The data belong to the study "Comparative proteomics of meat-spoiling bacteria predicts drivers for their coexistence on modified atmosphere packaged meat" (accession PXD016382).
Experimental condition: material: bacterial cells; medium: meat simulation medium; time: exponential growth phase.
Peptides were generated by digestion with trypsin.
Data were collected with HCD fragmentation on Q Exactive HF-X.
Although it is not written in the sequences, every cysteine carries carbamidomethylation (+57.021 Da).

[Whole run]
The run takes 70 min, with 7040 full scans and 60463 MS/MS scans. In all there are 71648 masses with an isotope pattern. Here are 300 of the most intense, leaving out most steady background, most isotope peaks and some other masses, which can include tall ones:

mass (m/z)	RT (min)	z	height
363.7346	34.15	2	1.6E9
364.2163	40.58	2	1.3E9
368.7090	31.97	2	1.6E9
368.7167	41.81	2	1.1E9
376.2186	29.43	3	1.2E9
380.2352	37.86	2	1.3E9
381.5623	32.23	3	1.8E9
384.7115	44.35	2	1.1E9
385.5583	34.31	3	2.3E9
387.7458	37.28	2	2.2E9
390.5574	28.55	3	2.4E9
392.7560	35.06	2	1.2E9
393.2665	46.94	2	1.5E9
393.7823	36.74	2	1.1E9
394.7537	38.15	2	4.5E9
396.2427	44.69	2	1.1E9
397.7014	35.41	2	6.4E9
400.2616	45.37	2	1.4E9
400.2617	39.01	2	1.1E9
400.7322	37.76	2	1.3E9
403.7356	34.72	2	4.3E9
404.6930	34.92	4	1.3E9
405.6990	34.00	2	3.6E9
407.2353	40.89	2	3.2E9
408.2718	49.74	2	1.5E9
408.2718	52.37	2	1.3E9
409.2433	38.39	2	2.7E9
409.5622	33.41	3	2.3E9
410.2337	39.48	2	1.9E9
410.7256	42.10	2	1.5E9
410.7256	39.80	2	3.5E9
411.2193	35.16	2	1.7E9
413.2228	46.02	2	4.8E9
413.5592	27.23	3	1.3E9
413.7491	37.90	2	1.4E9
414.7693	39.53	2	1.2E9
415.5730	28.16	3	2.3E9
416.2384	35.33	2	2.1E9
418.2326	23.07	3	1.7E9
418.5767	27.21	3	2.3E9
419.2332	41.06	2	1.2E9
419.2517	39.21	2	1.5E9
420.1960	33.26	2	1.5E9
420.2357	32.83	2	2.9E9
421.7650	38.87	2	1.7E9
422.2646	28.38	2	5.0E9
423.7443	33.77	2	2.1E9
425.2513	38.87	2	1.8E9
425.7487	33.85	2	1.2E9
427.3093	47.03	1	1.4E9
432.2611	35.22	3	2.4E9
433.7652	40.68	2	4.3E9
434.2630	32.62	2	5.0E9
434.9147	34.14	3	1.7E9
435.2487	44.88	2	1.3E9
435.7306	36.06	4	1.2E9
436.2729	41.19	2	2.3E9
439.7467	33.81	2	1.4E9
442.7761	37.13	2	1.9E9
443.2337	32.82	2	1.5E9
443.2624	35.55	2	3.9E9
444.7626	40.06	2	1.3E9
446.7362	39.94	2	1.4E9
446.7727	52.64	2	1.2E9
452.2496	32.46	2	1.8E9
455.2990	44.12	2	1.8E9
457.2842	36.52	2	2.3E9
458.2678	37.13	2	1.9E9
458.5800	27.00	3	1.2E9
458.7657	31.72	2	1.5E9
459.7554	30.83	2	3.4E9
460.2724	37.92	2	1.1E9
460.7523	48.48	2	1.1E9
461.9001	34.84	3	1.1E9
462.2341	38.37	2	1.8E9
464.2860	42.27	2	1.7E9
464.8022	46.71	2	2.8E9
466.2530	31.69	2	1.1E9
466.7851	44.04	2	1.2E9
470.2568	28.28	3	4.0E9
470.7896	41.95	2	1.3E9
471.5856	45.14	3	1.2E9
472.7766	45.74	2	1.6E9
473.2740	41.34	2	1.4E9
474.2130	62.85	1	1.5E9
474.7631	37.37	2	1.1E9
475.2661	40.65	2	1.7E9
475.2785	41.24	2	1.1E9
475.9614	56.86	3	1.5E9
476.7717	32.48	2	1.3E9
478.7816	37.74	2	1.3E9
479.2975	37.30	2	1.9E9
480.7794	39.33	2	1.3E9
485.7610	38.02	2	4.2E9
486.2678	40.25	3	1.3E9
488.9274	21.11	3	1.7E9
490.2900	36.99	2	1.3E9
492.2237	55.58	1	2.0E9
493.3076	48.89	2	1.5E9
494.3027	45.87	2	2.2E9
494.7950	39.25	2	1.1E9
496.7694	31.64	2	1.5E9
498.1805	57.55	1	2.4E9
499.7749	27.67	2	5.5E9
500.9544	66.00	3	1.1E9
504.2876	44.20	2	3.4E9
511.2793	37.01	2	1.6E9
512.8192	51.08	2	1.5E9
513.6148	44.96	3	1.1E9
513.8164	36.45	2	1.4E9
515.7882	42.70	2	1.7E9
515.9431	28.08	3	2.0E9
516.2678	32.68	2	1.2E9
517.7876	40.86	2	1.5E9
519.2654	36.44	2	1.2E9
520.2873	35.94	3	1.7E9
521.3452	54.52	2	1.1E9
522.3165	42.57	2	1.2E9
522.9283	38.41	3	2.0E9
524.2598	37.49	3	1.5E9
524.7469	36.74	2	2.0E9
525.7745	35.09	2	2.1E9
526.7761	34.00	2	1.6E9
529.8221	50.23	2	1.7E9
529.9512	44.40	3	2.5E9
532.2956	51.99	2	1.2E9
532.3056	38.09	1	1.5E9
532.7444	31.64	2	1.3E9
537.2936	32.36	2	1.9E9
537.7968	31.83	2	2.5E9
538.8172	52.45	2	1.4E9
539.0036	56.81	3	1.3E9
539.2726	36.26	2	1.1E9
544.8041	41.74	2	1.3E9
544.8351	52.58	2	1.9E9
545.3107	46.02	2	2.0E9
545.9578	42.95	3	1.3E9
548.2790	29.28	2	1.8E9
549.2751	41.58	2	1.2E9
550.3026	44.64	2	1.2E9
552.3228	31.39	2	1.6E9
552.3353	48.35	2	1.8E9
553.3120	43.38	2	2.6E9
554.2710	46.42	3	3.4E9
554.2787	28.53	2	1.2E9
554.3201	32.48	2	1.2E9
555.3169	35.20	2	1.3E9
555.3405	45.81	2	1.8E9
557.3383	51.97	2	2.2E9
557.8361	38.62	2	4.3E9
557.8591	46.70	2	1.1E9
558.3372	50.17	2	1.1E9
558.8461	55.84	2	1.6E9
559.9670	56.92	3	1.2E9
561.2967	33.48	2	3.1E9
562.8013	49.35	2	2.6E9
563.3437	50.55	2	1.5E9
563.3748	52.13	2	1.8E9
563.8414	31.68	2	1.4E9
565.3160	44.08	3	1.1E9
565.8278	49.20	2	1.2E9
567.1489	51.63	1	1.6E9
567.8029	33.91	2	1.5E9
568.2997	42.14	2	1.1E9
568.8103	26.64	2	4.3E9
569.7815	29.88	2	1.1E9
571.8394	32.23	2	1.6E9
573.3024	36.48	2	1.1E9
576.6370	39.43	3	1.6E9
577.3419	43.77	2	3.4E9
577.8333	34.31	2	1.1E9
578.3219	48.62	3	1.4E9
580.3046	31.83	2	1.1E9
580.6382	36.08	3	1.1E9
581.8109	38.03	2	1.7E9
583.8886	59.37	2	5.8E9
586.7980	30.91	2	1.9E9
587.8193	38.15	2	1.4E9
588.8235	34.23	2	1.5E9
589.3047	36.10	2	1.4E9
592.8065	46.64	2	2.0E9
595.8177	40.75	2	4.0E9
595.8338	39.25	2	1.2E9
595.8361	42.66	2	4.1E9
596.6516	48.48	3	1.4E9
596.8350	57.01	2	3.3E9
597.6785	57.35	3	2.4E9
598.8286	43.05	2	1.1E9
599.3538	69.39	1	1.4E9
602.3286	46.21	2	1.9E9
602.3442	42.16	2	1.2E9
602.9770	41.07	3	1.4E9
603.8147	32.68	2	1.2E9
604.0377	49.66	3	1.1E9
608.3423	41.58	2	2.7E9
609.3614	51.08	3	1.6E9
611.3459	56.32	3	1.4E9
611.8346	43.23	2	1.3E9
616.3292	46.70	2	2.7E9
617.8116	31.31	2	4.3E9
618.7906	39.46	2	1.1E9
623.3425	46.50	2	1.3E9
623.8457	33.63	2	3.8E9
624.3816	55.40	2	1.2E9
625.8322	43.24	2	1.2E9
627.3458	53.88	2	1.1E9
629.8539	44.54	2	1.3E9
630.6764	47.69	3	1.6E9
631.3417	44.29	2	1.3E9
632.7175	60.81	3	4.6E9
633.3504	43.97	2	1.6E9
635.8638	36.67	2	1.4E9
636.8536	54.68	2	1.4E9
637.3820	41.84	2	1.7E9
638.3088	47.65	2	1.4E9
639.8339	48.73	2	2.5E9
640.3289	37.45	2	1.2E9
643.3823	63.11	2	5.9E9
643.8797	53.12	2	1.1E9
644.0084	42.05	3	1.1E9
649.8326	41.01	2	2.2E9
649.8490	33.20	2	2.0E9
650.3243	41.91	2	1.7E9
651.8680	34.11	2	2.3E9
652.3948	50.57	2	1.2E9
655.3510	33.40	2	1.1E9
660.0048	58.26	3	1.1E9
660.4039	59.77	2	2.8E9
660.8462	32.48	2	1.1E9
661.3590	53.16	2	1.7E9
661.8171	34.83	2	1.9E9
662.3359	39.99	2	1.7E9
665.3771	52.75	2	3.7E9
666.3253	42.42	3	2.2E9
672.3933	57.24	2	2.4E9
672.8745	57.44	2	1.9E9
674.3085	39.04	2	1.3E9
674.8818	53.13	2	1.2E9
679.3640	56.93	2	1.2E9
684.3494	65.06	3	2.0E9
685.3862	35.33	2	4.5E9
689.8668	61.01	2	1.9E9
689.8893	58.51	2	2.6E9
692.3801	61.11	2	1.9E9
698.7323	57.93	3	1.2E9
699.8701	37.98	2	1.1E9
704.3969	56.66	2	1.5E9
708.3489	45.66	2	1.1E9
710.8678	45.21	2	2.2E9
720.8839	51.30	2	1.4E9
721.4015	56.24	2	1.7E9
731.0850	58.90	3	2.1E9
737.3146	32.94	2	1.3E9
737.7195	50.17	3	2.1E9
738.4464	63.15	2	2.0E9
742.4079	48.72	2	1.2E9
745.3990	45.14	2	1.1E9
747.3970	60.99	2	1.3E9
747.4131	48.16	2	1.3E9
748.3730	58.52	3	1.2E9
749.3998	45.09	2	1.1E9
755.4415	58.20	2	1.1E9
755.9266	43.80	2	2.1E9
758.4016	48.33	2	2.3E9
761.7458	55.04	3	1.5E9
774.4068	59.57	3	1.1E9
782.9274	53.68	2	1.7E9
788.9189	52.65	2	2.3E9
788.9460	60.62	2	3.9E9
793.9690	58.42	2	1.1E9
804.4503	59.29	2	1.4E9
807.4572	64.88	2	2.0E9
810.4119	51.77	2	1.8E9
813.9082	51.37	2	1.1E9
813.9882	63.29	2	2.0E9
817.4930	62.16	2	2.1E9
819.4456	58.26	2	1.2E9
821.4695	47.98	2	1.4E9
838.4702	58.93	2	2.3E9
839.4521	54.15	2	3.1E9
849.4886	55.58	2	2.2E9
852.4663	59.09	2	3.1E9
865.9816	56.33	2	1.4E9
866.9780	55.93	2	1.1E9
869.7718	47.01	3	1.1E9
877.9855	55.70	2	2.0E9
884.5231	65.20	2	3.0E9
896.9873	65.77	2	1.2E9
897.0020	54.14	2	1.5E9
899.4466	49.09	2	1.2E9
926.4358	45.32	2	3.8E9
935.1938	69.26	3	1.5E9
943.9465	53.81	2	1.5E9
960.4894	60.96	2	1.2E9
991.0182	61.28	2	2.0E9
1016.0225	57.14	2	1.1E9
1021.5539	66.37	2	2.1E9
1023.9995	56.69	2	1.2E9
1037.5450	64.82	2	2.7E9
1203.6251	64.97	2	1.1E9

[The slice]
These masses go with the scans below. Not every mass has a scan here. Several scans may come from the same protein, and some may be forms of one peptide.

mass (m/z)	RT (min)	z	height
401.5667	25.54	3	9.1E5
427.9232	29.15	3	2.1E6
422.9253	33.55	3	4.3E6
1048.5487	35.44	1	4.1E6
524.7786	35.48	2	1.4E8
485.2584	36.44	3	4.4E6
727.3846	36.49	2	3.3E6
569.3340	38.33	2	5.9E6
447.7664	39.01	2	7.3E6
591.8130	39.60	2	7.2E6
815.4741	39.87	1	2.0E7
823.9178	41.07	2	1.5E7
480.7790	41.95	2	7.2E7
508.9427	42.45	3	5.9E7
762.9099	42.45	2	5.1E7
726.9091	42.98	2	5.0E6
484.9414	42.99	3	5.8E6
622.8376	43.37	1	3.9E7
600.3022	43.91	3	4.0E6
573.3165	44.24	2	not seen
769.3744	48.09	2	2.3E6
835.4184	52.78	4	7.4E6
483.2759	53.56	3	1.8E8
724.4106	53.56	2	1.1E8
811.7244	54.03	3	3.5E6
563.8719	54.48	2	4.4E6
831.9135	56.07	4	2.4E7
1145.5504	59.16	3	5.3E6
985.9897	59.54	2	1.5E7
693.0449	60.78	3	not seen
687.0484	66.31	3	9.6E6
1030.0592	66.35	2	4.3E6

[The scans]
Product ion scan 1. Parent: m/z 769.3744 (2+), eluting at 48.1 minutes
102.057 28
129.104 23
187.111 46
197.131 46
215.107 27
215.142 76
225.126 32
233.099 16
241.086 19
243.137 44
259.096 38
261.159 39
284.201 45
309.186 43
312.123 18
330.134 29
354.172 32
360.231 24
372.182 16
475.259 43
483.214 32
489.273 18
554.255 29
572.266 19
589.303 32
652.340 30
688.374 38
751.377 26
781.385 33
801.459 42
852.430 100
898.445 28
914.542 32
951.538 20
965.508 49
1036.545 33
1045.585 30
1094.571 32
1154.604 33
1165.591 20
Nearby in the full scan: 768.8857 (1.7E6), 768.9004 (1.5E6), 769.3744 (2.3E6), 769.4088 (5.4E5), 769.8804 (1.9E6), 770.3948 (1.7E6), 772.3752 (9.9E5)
Peak assignments: y7 = 751.38, y8 +F = 898.45, y10 +PV = 1094.57, b3-NH3 = 312.12, a2 = 187.11
Interpretation: DVNDPVFSAEIM[Oxidation]GK, uncertain, 60%

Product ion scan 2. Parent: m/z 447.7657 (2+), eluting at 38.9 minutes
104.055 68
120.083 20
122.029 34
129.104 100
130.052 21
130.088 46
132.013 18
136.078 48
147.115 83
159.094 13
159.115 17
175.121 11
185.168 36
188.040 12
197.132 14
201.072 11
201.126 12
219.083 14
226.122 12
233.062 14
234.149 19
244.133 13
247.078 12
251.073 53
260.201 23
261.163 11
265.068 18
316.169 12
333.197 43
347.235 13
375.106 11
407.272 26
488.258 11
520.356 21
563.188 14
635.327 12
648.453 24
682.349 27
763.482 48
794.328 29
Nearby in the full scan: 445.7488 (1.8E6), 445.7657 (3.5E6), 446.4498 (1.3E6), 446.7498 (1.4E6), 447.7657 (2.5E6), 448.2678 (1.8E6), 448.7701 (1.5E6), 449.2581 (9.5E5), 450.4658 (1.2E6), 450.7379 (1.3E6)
Peak assignments: y1 +K = 147.12, y2 +L = 260.20, y3 +F = 407.27, y4 +I = 520.36, y5 +K = 648.45, y6 +D = 763.48, b2 +MD = 247.08, b4 +KI = 488.26, b5 +F = 635.33, y1-H2O = 129.10, y1-NH3 = 130.09, a2 = 219.08, M immonium = 104.06, F immonium = 120.08
Interpretation: MDKIFLK, secure, 99%

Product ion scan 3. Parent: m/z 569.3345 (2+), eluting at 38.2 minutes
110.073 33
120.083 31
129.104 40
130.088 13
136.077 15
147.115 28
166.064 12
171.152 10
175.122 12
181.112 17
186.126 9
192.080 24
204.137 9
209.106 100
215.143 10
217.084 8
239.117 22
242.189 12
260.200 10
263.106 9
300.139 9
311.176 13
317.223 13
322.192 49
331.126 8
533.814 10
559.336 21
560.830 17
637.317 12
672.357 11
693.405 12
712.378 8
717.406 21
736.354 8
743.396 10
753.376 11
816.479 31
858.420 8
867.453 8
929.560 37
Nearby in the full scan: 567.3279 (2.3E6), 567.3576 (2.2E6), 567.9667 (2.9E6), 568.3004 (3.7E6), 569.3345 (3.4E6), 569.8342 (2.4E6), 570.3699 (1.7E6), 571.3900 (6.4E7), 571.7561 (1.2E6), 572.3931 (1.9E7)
Peak assignments: y1 +K = 147.12, y2 +I = 260.20, y5 +PAM = 559.34, y7 +GT = 717.41, y8 +V = 816.48, y9 +L = 929.56, y10++ +H = 533.81, b2 +AH = 209.11, b3 +L = 322.19, y1-H2O = 129.10, y1-NH3 = 130.09, y2-H2O = 242.19, a2 = 181.11, int PAM = 300.14, H immonium = 110.07
Interpretation: AHLVGTPAMIK, secure, 99%

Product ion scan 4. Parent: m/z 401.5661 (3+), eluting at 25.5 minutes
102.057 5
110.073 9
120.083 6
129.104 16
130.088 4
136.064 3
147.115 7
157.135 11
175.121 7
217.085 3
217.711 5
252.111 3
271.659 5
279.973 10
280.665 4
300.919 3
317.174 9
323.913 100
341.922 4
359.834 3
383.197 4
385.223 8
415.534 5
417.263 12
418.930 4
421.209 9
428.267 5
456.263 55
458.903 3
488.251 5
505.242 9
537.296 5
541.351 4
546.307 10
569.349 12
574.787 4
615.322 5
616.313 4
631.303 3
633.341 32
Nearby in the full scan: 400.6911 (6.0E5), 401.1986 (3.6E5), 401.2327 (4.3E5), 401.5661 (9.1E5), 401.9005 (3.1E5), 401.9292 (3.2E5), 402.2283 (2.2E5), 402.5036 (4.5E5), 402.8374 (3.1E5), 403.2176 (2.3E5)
Peak assignments: y1 +K = 147.12, y3 +NR = 417.26, y4 +E = 546.31, y5 +S = 633.34, y5++ = 317.17, b3 +DRL = 385.22, b4 +A = 456.26, b5 +I = 569.35, y1-H2O = 129.10, y1-NH3 = 130.09, y5-NH3 = 616.31, a4 = 428.27, a5 = 541.35, E immonium = 102.06
Interpretation: DRLAISENRK selected as M+1, secure, 99%

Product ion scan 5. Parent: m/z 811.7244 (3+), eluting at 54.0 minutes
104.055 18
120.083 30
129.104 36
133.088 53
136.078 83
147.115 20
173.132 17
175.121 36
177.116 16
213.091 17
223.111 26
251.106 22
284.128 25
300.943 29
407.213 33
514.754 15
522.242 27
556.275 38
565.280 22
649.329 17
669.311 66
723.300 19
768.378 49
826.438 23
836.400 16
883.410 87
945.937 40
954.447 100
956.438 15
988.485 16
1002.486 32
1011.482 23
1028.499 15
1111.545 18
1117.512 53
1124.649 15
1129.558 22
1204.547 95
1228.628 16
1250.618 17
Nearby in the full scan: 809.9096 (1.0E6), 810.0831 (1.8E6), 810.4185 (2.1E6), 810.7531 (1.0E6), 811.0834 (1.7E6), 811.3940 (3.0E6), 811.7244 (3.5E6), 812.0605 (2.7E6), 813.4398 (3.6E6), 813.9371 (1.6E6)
Peak assignments: y1 +R = 175.12, y3 +TM = 407.21, y4 +D = 522.24, y5 +F = 669.31, y6 +V = 768.38, y7 +D = 883.41, y8 +A = 954.45, y9 +Y = 1117.51, y10 +S = 1204.55, b8 = 826.44, b10 +SD = 1028.50, b10++ = 514.75, b11 +T = 1129.56, b11++ = 565.28, b12 +V = 1228.63, b10-NH3 = 1011.48, b11-H2O = 1111.55, b11-H2O++ = 556.28, b13-H2O++ = 649.33, int SY-CO = 223.11, int SY = 251.11, M immonium = 104.06, F immonium = 120.08, Y immonium = 136.08
Interpretation: IPGKSDEVSDTVSYADVFDTMR selected as M+1, secure, 99%

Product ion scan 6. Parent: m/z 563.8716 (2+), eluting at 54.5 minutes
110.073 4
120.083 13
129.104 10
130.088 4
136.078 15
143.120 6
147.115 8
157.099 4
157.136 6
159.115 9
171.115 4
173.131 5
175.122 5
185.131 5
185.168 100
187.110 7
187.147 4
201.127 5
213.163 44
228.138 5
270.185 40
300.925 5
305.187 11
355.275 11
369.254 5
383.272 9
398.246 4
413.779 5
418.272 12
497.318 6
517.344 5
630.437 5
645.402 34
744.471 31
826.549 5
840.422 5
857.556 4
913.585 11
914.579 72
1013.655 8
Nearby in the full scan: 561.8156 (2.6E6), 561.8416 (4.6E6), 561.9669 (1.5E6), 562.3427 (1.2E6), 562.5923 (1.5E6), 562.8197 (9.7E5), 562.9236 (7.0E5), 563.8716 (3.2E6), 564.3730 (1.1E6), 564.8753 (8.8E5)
Peak assignments: y1 +K = 147.12, y3 +GT = 305.19, y4 +I = 418.27, y5 +V = 517.34, y7 +GA = 645.40, y8 +V = 744.47, y9 +L = 857.56, y10 +G = 914.58, y11 +V = 1013.66, b2 +IV = 213.16, b3 +G = 270.19, b4 +L = 383.27, y1-H2O = 129.10, y1-NH3 = 130.09, a2 = 185.17, a4 = 355.28, int GL-CO = 143.12, int VG = 157.10, int GL = 171.12, int VGA = 228.14, int VGLV = 369.25
Interpretation: IVGLVGAVIGTK, secure, 99%

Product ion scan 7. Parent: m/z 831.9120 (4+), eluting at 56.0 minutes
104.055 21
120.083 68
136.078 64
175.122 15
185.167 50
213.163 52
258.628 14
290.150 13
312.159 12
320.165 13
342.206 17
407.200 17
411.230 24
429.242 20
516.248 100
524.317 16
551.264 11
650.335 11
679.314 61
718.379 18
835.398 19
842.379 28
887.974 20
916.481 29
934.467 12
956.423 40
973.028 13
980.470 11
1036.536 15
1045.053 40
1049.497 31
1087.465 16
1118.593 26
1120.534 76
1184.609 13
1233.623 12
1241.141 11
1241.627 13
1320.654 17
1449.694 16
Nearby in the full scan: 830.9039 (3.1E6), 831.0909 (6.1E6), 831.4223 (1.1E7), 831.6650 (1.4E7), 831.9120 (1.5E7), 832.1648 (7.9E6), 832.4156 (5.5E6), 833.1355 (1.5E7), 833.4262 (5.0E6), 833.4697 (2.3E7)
Peak assignments: y1 +R = 175.12, y2 +D = 290.15, y4 +PE = 516.25, y4++ = 258.63, y5 +Y = 679.31, y6 +Y = 842.38, y7 +N = 956.42, y8 +M = 1087.47, b5 = 551.26, b6 +V = 650.34, b13++ = 718.38, b17++ = 916.48, b18++ +L = 973.03, b20++ +SG = 1045.05, b21++ +F = 1118.59, b23++ +MN = 1241.14, b20-NH3++ = 1036.54, M immonium = 104.06, F immonium = 120.08, Y immonium = 136.08
Interpretation: GLNHEVQVSDLSRPGLELSGFMNYYPEDR selected as M+2, probable, 90%

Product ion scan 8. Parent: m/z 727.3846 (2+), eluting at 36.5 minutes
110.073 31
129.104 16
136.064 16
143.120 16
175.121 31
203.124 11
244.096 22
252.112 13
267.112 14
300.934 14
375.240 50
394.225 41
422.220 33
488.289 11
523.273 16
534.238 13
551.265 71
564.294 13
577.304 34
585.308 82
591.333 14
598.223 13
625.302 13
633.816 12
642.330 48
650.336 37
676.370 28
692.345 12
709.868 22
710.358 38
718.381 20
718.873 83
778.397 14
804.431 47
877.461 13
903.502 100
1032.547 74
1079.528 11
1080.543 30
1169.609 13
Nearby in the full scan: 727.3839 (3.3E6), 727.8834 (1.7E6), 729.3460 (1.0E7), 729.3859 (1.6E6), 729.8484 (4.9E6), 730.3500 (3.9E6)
Peak assignments: y1 +R = 175.12, y3 +LS = 375.24, y5 +SD = 577.30, y6 +V = 676.37, y7 +Q = 804.43, y8 +V = 903.50, y9 +E = 1032.55, y10 +H = 1169.61, y10++ = 585.31, y11++ +N = 642.33, b4 = 422.22, b5 +E = 551.27, b6 +V = 650.34, b7 +Q = 778.40, b8 +V = 877.46, b10 +SD = 1079.53, y11-NH3++ = 633.82, b5-NH3 = 534.24, a2 = 143.12, a4 = 394.23, a5 = 523.27, precursor-H2O++ = 718.38, precursor-NH3++ = 718.87, int NH = 252.11, int HE = 267.11, H immonium = 110.07
Interpretation: GLNHEVQVSDLSR, secure, 99%

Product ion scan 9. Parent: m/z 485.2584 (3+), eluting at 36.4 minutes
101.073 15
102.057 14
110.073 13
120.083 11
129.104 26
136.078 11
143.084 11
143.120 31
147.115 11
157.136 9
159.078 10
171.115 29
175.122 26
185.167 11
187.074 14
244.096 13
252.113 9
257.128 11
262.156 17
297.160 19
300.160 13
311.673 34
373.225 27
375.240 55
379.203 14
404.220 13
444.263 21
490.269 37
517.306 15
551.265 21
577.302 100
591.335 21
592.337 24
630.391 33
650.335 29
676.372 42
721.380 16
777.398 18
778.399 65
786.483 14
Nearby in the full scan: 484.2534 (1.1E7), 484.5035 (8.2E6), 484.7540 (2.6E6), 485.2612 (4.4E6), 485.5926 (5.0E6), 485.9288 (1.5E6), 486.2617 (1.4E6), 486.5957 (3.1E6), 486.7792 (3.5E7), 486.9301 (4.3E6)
Same neutral mass as scan 8, in a different charge state and at about the same time. Shared peaks include scan 8's b5, b6, b7, y1, y3, y5 and y6.
Peak assignments: y1 +R = 175.12, y2 +S = 262.16, y3 +L = 375.24, y4 +D = 490.27, y5 +S = 577.30, y6 +V = 676.37, b2 +GL = 171.12, b5 +NHE = 551.27, b6 +V = 650.34, b7 +Q = 778.40, a2 = 143.12, int NH = 252.11, Q immonium = 101.07, E immonium = 102.06, H immonium = 110.07
Interpretation: GLNHEVQVSDLSR, secure, 99%

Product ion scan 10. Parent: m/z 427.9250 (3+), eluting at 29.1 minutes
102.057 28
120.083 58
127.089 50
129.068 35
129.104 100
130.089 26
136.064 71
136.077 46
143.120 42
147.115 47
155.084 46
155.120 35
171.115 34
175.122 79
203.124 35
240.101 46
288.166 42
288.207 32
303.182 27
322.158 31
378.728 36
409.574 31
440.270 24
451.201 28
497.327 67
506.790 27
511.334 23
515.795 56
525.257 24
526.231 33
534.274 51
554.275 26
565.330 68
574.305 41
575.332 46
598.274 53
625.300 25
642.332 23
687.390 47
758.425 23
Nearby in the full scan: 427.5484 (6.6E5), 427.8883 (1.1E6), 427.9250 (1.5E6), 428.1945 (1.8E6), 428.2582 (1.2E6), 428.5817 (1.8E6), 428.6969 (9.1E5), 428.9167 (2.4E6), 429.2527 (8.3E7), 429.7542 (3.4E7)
Peak assignments: y1 +K = 147.12, y5 = 575.33, y5++ = 288.17, y1-NH3 = 130.09
Interpretation: KAHLVGTPAM[Oxidation]IK, uncertain, 60%

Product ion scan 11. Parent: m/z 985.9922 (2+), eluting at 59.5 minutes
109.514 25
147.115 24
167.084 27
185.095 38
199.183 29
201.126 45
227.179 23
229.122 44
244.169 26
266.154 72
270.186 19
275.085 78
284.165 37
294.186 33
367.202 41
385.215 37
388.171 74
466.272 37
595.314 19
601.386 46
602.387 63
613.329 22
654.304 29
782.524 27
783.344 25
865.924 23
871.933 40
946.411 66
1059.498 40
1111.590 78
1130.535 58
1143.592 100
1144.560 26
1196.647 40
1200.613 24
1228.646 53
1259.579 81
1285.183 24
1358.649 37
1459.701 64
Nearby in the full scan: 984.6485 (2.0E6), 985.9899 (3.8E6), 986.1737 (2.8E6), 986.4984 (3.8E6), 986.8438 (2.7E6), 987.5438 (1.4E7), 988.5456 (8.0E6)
Peak assignments: y1 +K = 147.12, y2 +F = 294.19, y5 +NMD = 654.30, y6 +E = 783.34, y7 +Y = 946.41, y8 +L = 1059.50, y9 +A = 1130.54, y10 +E = 1259.58, y11 +V = 1358.65, y12 +T = 1459.70, y15++ +PSV = 871.93, b2 +VE = 229.12, b6 = 613.33, b6-H2O = 595.31, a2 = 201.13, int PSV-H2O = 266.15, int PSV = 284.17, int PSVT = 385.22
Interpretation: VEPSVTVEALYENMDFK, secure, 99%

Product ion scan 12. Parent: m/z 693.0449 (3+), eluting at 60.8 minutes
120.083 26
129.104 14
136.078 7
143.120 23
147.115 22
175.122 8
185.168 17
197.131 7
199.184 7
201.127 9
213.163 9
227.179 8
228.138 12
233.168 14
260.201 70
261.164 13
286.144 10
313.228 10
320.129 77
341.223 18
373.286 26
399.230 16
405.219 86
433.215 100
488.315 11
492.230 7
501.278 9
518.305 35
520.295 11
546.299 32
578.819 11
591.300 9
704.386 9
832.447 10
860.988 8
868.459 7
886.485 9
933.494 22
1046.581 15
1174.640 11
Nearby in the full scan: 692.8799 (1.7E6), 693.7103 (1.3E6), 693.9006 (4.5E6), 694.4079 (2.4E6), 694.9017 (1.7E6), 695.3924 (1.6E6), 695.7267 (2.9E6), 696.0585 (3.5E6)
Peak assignments: y1 +K = 147.12, y9 = 886.49, b3 +GLG = 228.14, b4 +I = 341.22, y9-H2O = 868.46, a2 = 143.12, F immonium = 120.08
Interpretation: GLGIIN[Deamidated]VM[Oxidation]DLFGAGSVRPDK selected as M+1, outside chance, 20%; alternatively GLGIINVM[Oxidation]DLFGAGSVRPDK selected as M+2, outside chance, 10%

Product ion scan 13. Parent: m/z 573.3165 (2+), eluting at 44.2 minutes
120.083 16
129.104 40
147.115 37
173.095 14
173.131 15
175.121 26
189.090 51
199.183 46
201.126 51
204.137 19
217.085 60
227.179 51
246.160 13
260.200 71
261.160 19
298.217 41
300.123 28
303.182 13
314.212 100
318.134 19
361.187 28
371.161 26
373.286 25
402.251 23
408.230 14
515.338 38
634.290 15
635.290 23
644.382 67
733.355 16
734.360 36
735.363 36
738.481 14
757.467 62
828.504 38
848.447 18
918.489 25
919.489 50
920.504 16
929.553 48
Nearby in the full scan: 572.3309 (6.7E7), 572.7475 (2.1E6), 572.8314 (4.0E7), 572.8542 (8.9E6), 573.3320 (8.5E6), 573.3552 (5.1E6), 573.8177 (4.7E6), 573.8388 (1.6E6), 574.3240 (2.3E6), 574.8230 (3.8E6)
Peak assignments: y1 +R = 175.12, y2 +Q = 303.18, y3 +V = 402.25, y4 +L = 515.34, y5 +E = 644.38, y6 +L = 757.47, y7 +A = 828.50, y8 +T = 929.55, b2 +SE = 217.09, b3 +T = 318.13, b3-H2O = 300.12, b4-H2O = 371.16, a2 = 189.09
Interpretation: SETALELVQR, probable, 90%

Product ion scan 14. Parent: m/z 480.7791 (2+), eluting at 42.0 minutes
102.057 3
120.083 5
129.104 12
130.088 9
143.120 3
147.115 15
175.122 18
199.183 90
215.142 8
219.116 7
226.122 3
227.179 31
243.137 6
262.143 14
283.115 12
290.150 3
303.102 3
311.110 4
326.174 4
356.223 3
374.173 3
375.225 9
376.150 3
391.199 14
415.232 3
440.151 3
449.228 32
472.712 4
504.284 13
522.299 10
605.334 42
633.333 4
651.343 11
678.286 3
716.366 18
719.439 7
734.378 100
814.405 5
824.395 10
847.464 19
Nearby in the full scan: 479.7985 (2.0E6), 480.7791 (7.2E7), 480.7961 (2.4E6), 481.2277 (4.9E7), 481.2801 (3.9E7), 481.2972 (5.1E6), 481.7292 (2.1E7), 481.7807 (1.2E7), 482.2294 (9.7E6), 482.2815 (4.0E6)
Peak assignments: y1 +R = 175.12, y2 +D = 290.15, y3 +T = 391.20, y4 +L = 504.28, y5 +T = 605.33, y6 +E = 734.38, y7 +L = 847.46, b2 +LL = 227.18, b3 +E = 356.22, y3-NH3 = 374.17, y6-H2O = 716.37, y7-H2O++ = 415.23, a2 = 199.18, int TL = 215.14, int LE = 243.14, E immonium = 102.06
Interpretation: LLETLTDR, secure, 99%

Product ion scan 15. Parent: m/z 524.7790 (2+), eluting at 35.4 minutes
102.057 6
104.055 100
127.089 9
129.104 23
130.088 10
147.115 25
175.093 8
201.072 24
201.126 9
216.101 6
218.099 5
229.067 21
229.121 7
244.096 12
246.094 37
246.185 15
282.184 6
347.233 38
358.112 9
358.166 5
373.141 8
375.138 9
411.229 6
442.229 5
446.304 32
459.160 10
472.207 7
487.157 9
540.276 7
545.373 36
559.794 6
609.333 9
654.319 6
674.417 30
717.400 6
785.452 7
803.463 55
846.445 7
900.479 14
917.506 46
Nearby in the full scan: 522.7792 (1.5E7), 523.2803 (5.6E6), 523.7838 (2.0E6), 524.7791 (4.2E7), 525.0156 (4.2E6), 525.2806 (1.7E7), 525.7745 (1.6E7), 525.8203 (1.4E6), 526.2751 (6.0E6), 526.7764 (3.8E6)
Peak assignments: y1 +K = 147.12, y2 +V = 246.19, y3 +T = 347.23, y4 +V = 446.30, y5 +V = 545.37, y6 +E = 674.42, y7 +E = 803.46, y8 +N = 917.51, b2 +MN = 246.09, b3 +E = 375.14, y1-H2O = 129.10, y1-NH3 = 130.09, y7-H2O = 785.45, y8-NH3 = 900.48, b2-NH3 = 229.07, b3-NH3 = 358.11, b4-NH3 = 487.16, a2 = 218.10, int VT = 201.13, int NE-CO = 216.10, int EV = 229.12, int NE = 244.10, int EEV = 358.17, int NEE = 373.14, int NEEV = 472.21, E immonium = 102.06, M immonium = 104.06
Interpretation: MNEEVVTVK, secure, 99%

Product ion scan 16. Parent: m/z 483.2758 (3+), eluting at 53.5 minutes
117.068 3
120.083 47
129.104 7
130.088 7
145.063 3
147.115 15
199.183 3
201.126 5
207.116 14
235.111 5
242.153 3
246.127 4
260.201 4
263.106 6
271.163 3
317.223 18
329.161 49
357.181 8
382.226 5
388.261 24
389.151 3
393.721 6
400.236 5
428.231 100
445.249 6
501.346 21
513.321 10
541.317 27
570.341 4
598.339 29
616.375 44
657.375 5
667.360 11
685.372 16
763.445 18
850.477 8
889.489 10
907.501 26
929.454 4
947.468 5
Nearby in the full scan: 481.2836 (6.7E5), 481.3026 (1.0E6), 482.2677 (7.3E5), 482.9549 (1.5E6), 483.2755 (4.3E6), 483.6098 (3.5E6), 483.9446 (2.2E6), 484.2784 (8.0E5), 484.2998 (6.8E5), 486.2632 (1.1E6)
Peak assignments: y1 +K = 147.12, y2 +I = 260.20, y3 +G = 317.22, y4 +A = 388.26, y5 +I = 501.35, y6 +D = 616.38, y7 +F = 763.45, y7++ = 382.23, y8 +S = 850.48, y9 +G = 907.50, b3 +RGD = 329.16, b4 +V = 428.23, b5 +L = 541.32, b5++ = 271.16, b6 +G = 598.34, b7 +S = 685.37, b9 +FD = 947.47, y1-H2O = 129.10, y1-NH3 = 130.09, y9-H2O = 889.49, y9-H2O++ = 445.25, b7-H2O = 667.36, b9-H2O = 929.45, a4 = 400.24, a5 = 513.32, a6 = 570.34, a7 = 657.38, int GS-CO = 117.07, int GS = 145.06, int SF-CO = 207.12, int SF = 235.11, int IAG = 242.15, int FD = 263.11, int DIAG = 357.18, F immonium = 120.08
Interpretation: RGDVLGSFDIAGIK, secure, 99%

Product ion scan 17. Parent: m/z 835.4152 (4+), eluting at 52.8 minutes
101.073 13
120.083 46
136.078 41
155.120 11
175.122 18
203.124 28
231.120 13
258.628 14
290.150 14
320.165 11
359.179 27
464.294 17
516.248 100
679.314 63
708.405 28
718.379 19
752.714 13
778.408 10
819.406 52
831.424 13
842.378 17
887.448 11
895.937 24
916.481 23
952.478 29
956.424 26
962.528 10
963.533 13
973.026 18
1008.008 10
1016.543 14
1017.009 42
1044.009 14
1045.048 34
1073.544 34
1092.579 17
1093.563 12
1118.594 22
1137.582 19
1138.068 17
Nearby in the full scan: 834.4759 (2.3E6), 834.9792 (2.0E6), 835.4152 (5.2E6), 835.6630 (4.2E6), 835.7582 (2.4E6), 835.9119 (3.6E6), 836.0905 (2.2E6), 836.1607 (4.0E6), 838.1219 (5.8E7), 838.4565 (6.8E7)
Peak assignments: y1 +R = 175.12, y2 +D = 290.15, y4 +PE = 516.25, y4++ = 258.63, y5 +Y = 679.31, y6 +Y = 842.38, y7 +N = 956.42, b13++ = 718.38, b17++ = 916.48, b18++ +L = 973.03, b19++ +S = 1016.54, b20++ +G = 1045.05, b21++ +F = 1118.59, b24+++ +M[Oxidation]NY = 887.45, precursor-CH4SO++++ = 819.41, Q immonium = 101.07, F immonium = 120.08, Y immonium = 136.08
Interpretation: GLNHEVQVSDLSRPGLELSGFM[Oxidation]NYYPEDR, probable, 90%

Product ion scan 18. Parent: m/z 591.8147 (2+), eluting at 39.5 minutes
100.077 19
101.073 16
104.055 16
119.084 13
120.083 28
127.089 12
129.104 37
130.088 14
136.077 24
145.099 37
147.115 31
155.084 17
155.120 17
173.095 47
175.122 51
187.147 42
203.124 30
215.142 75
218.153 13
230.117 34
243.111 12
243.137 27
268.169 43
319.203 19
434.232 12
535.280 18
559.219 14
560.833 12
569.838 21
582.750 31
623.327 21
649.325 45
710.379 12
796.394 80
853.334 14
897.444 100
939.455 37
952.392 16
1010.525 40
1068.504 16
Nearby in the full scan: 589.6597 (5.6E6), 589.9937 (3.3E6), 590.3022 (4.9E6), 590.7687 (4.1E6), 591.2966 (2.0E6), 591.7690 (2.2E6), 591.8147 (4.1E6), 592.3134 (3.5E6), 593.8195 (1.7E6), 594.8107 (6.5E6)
Peak assignments: y1 +K = 147.12, y2 +A = 218.15, y3 +T = 319.20, y4 +D = 434.23, y5 +T = 535.28, y6 +N = 649.33, y7 +F = 796.39, y8 +T = 897.44, y9 +L = 1010.53, b2 +AT = 173.10, y1-H2O = 129.10, y1-NH3 = 130.09, b2-H2O = 155.08, b3-H2O = 268.17, a2 = 145.10, int TL-CO = 187.15, int TL = 215.14, F immonium = 120.08
Interpretation: ATLTFNTDTAK, secure, 99%

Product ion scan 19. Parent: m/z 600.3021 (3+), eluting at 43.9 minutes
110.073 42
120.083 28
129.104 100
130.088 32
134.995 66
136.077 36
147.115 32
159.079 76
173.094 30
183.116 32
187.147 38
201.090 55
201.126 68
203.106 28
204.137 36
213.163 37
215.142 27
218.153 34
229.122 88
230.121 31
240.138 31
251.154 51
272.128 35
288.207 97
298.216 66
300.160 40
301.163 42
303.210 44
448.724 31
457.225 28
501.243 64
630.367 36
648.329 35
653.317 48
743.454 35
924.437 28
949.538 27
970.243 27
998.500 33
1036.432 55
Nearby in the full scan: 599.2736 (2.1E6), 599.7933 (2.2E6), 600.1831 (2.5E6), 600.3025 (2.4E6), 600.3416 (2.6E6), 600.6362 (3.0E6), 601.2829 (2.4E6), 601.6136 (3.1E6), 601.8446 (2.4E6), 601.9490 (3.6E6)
Peak assignments: y2 +KA = 218.15, y6 = 648.33, b2 +LD = 229.12, b8 = 924.44, b12-H2O++ = 653.32, a2 = 201.13, H immonium = 110.07
Interpretation: LDEMGHQLVQTAEEKA, probable, 90%

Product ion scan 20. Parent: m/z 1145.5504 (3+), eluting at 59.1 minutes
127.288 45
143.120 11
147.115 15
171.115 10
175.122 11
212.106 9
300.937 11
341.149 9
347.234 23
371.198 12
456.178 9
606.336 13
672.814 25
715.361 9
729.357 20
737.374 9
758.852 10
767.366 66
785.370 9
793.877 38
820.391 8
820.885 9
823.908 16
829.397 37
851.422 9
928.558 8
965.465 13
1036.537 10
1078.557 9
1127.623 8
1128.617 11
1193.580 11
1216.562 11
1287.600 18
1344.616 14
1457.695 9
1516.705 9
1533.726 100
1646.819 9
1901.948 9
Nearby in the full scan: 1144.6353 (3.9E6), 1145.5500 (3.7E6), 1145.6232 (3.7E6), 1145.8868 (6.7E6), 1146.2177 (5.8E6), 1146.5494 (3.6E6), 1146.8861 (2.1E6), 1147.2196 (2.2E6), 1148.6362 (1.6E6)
Peak assignments: y1 +K = 147.12, y3 +TV = 347.23, y5 +CV = 606.34, y6 +M = 737.37, y7 +N = 851.42, y8 +N = 965.47, y9 +L = 1078.56, y10 +D = 1193.58, y13 +PNE = 1533.73, y13++ = 767.37, y14 +L = 1646.82, y14++ = 823.91, b2 +AV = 171.12, b11 = 1216.56, b12 +A = 1287.60, b13 +G = 1344.62, b13++ = 672.81, b14 +I = 1457.70, b14++ = 729.36, b15++ +E = 793.88, b16++ +A = 829.40, y13-NH3 = 1516.71, y13-NH3++ = 758.85, b15-NH3++ = 785.37, b16-H2O++ = 820.39, b16-NH3++ = 820.89, a2 = 143.12, int PN = 212.11, int PNE = 341.15, int AGIE = 371.20, int PNED = 456.18
Interpretation: AVDNAIYHNSMAGIEAMLPNEDLNNMCVTVK, secure, 99%

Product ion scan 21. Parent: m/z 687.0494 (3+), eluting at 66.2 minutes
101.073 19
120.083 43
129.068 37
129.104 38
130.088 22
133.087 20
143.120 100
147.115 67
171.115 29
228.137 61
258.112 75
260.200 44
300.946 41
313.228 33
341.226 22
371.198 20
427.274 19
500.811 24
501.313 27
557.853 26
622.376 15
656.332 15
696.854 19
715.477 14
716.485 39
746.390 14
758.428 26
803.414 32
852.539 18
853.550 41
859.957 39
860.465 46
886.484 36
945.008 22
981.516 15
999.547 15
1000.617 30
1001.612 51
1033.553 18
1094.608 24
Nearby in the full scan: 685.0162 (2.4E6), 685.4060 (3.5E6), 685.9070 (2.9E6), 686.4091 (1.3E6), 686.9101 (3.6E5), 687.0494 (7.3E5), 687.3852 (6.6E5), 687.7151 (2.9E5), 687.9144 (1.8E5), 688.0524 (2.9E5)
Peak assignments: y1 +K = 147.12, y7 = 758.43, y9 +GA = 886.48, y10 +F = 1033.55, y13++ +MDL = 696.85, y14++ +V = 746.39, y15++ +N = 803.41, y16++ +I = 859.96, y18++ +GI = 945.01, b2 +GL = 171.12, b3 +G = 228.14, b4 +I = 341.23, y1-H2O = 129.10, y1-NH3 = 130.09, y7-NH3++ = 371.20, a2 = 143.12, a4 = 313.23, int GA-CO = 101.07, int GA = 129.07, F immonium = 120.08, y16++ isotope = 860.47
Interpretation: GLGIINVMDLFGAGSVRPDK, secure, 99%

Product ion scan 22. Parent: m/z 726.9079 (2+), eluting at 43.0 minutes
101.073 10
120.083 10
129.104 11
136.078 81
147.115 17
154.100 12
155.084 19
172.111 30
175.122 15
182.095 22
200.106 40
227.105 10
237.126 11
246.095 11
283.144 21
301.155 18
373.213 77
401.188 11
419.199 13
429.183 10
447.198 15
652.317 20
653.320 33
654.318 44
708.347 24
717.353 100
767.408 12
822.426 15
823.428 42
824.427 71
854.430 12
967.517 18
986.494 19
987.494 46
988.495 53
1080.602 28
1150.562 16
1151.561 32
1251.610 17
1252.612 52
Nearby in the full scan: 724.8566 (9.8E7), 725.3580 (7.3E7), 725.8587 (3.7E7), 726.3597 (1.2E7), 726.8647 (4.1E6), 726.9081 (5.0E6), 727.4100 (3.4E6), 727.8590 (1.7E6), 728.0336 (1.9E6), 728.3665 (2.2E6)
Peak assignments: y1 +K = 147.12, y3 +PE = 373.21, b3 +GGM = 246.10, b9 = 854.43, b10 +I = 967.52, b11 +I = 1080.60, y1-H2O = 129.10
Interpretation: GGMVTTHGIIIPEK, probable, 90%

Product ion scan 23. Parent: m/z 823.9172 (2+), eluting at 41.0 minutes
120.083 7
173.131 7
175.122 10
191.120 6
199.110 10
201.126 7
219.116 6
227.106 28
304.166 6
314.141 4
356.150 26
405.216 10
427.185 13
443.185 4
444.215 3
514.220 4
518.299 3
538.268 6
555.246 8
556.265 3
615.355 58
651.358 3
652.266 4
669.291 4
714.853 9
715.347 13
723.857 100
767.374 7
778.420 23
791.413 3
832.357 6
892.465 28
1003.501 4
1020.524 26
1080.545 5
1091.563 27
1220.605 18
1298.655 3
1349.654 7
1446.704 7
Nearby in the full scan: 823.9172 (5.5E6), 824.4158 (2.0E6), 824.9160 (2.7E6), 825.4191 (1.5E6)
Peak assignments: y1 +R = 175.12, y2 +E = 304.17, y3 +T = 405.22, y4 +L = 518.30, y5 +P = 615.36, y6 +Y = 778.42, y7 +N = 892.47, y8 +Q = 1020.52, y9 +A = 1091.56, y10 +E = 1220.61, y11 +E = 1349.65, y12 +P = 1446.70, y12++ = 723.86, y13++ +S = 767.37, b2 +LS = 201.13, b5 +PEE = 556.27, y8-NH3 = 1003.50, y12-H2O++ = 714.85, y12-NH3++ = 715.35, a2 = 173.13, int PE-CO = 199.11, int PE = 227.11, int SPE = 314.14, int PEE = 356.15, int PEEA = 427.19, int SPEE = 443.19, int PEEAQ = 555.25, int PEEAQN = 669.29
Interpretation: LSPEEAQNYPLTER, secure, 99%

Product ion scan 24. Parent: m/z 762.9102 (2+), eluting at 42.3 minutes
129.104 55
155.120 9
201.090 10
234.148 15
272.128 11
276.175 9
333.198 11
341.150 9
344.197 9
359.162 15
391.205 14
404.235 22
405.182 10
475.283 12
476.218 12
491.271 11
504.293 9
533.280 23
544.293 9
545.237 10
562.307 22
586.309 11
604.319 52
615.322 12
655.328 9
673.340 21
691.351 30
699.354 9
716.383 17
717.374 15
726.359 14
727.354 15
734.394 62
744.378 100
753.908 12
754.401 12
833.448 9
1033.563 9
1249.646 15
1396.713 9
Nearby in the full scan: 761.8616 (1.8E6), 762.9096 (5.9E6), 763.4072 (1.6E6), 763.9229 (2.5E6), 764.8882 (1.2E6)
Peak assignments: y2 +SK = 234.15, y7 = 833.45, y9 +SL = 1033.56, y11 +TD = 1249.65, y12 +F = 1396.71, b2 +KF = 276.18, y1-H2O = 129.10, y3-H2O = 344.20, precursor-H2O++ = 753.91, precursor-NH3++ = 754.40, int TQE-H2O = 341.15, int TQE = 359.16
Interpretation: KFTDSLTQEIQSK, secure, 99%

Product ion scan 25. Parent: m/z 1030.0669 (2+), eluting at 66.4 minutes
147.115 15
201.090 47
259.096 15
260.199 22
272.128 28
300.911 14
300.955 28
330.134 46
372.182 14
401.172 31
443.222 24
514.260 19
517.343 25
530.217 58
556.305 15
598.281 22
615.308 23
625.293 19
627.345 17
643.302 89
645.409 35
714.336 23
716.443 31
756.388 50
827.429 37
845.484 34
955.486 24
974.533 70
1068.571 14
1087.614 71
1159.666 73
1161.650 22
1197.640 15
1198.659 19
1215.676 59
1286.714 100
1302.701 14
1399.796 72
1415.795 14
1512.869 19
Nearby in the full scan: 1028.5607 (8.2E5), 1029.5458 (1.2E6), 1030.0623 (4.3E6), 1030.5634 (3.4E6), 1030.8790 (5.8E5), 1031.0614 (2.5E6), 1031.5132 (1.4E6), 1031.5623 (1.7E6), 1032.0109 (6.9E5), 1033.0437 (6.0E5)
Peak assignments: y1 +K = 147.12
Interpretation: GLGIINVMDLFGAGSVRPDK, uncertain, 60%

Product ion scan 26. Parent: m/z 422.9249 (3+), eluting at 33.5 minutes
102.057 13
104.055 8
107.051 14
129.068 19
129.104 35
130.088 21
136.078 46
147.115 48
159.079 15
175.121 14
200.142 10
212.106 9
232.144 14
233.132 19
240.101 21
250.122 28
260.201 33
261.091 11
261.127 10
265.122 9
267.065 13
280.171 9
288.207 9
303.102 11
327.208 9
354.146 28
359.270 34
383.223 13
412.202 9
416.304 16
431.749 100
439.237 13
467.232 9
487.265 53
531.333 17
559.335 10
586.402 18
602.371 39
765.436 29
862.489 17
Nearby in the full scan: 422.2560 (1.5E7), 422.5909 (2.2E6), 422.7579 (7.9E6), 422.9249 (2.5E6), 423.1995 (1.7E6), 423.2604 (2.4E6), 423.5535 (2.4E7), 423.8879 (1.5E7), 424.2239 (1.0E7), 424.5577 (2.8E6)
Peak assignments: y1 +K = 147.12, y2 +I = 260.20, y5 +PAM = 559.34, y5++ = 280.17, b2 +KA = 200.14, y1-H2O = 129.10, y1-NH3 = 130.09, M immonium = 104.06
Interpretation: KAHLVGTPAMIK selected as M+1, favoured, 80%

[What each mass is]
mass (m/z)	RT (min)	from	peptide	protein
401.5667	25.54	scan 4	DRLAISENRK selected as M+1	Putative luciferase-like monooxygenase (A0A2X0Q3B7)
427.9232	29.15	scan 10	KAHLVGTPAM[Oxidation]IK (uncertain)	Putative luciferase-like monooxygenase (A0A2X0Q3B7), if the peptide is right
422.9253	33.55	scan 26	KAHLVGTPAMIK selected as M+1 (uncertain)	Putative luciferase-like monooxygenase (A0A2X0Q3B7), if the peptide is right
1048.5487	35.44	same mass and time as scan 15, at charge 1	MNEEVVTVK	PTS beta-glucoside transporter subunit EIIBCA (A0A1D2LFM2)
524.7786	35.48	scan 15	MNEEVVTVK	PTS beta-glucoside transporter subunit EIIBCA (A0A1D2LFM2)
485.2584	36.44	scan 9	GLNHEVQVSDLSR	hprK
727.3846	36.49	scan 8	GLNHEVQVSDLSR	hprK
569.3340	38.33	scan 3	AHLVGTPAMIK	Putative luciferase-like monooxygenase (A0A2X0Q3B7)
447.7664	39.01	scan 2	MDKIFLK	folB
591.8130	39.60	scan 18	ATLTFNTDTAK	WxL domain-containing protein (A0A1D2KBM1)
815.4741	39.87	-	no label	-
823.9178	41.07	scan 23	LSPEEAQNYPLTER	Putative luciferase-like monooxygenase (A0A2X0Q3B7)
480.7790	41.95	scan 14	LLETLTDR	folB
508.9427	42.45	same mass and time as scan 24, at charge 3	KFTDSLTQEIQSK	hprK
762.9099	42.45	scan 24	KFTDSLTQEIQSK	hprK
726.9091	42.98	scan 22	GGMVTTHGIIIPEK	Lin0512 family protein (A0A1D2LSB8)
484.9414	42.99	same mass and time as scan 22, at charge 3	GGMVTTHGIIIPEK	Lin0512 family protein (A0A1D2LSB8)
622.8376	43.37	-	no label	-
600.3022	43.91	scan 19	LDEMGHQLVQTAEEKA	NAD(P)H-dependent oxidoreductase (A0A1D2L2L5)
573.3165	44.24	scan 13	SETALELVQR	hprK
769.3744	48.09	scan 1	DVNDPVFSAEIM[Oxidation]GK (uncertain)	PTS beta-glucoside transporter subunit EIIBCA (A0A1D2LFM2), if the peptide is right
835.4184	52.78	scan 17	GLNHEVQVSDLSRPGLELSGFM[Oxidation]NYYPEDR	hprK
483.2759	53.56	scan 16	RGDVLGSFDIAGIK	PTS beta-glucoside transporter subunit EIIBCA (A0A1D2LFM2)
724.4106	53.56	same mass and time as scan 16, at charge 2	RGDVLGSFDIAGIK	PTS beta-glucoside transporter subunit EIIBCA (A0A1D2LFM2)
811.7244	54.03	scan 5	IPGKSDEVSDTVSYADVFDTMR selected as M+1	folB
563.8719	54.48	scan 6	IVGLVGAVIGTK	NAD(P)H-dependent oxidoreductase (A0A1D2L2L5)
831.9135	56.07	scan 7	GLNHEVQVSDLSRPGLELSGFMNYYPEDR selected as M+2	hprK
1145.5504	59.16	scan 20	AVDNAIYHNSMAGIEAMLPNEDLNNMCVTVK	Lin0512 family protein (A0A1D2LSB8)
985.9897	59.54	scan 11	VEPSVTVEALYENMDFK	hprK
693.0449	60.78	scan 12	GLGIIN[Deamidated]VM[Oxidation]DLFGAGSVRPDK selected as M+1 (only a guess)	hprK, if the peptide is right
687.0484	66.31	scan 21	GLGIINVMDLFGAGSVRPDK	hprK
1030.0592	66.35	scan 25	GLGIINVMDLFGAGSVRPDK (uncertain)	hprK, if the peptide is right

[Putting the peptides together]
- Scans 2, 5 and 14: 3 peptides of 7,8-dihydroneopterin aldolase (folB, A0A1D2LGS3). These scans cover residues 1-7, 40-61 and 71-78 of its 123 residues.
- Scans 3, 4 and 23: 3 peptides of Putative luciferase-like monooxygenase (BTBSAS_50125, A0A2X0Q3B7). These scans cover residues 257-291 of its 332 residues. Scans 10 and 26 may belong here too.
- Scans 6 and 19: 2 peptides of NAD(P)H-dependent oxidoreductase (CNY62_03460, A0A1D2L2L5). These scans cover residues 3-14 and 161-176 of its 176 residues.
- Scans 7, 8, 9, 11, 13, 17, 21 and 24: 6 peptides of HPr kinase/phosphorylase (hprK, A0A1D2K0T4). These scans cover residues 2-18, 25-53, 162-171, 207-226 and 296-308 of its 312 residues. Scans 12 and 25 may belong here too.
- Scans 15 and 16: 2 peptides of PTS beta-glucoside transporter subunit EIIBCA (CNY62_04810, A0A1D2LFM2). These scans cover residues 569-582 and 614-622 of its 622 residues. Scan 1 may belong here too.
- Scans 20 and 22: 2 peptides of Lin0512 family protein (CNY62_10595, A0A1D2LSB8). These scans cover residues 27-57 and 88-101 of its 119 residues.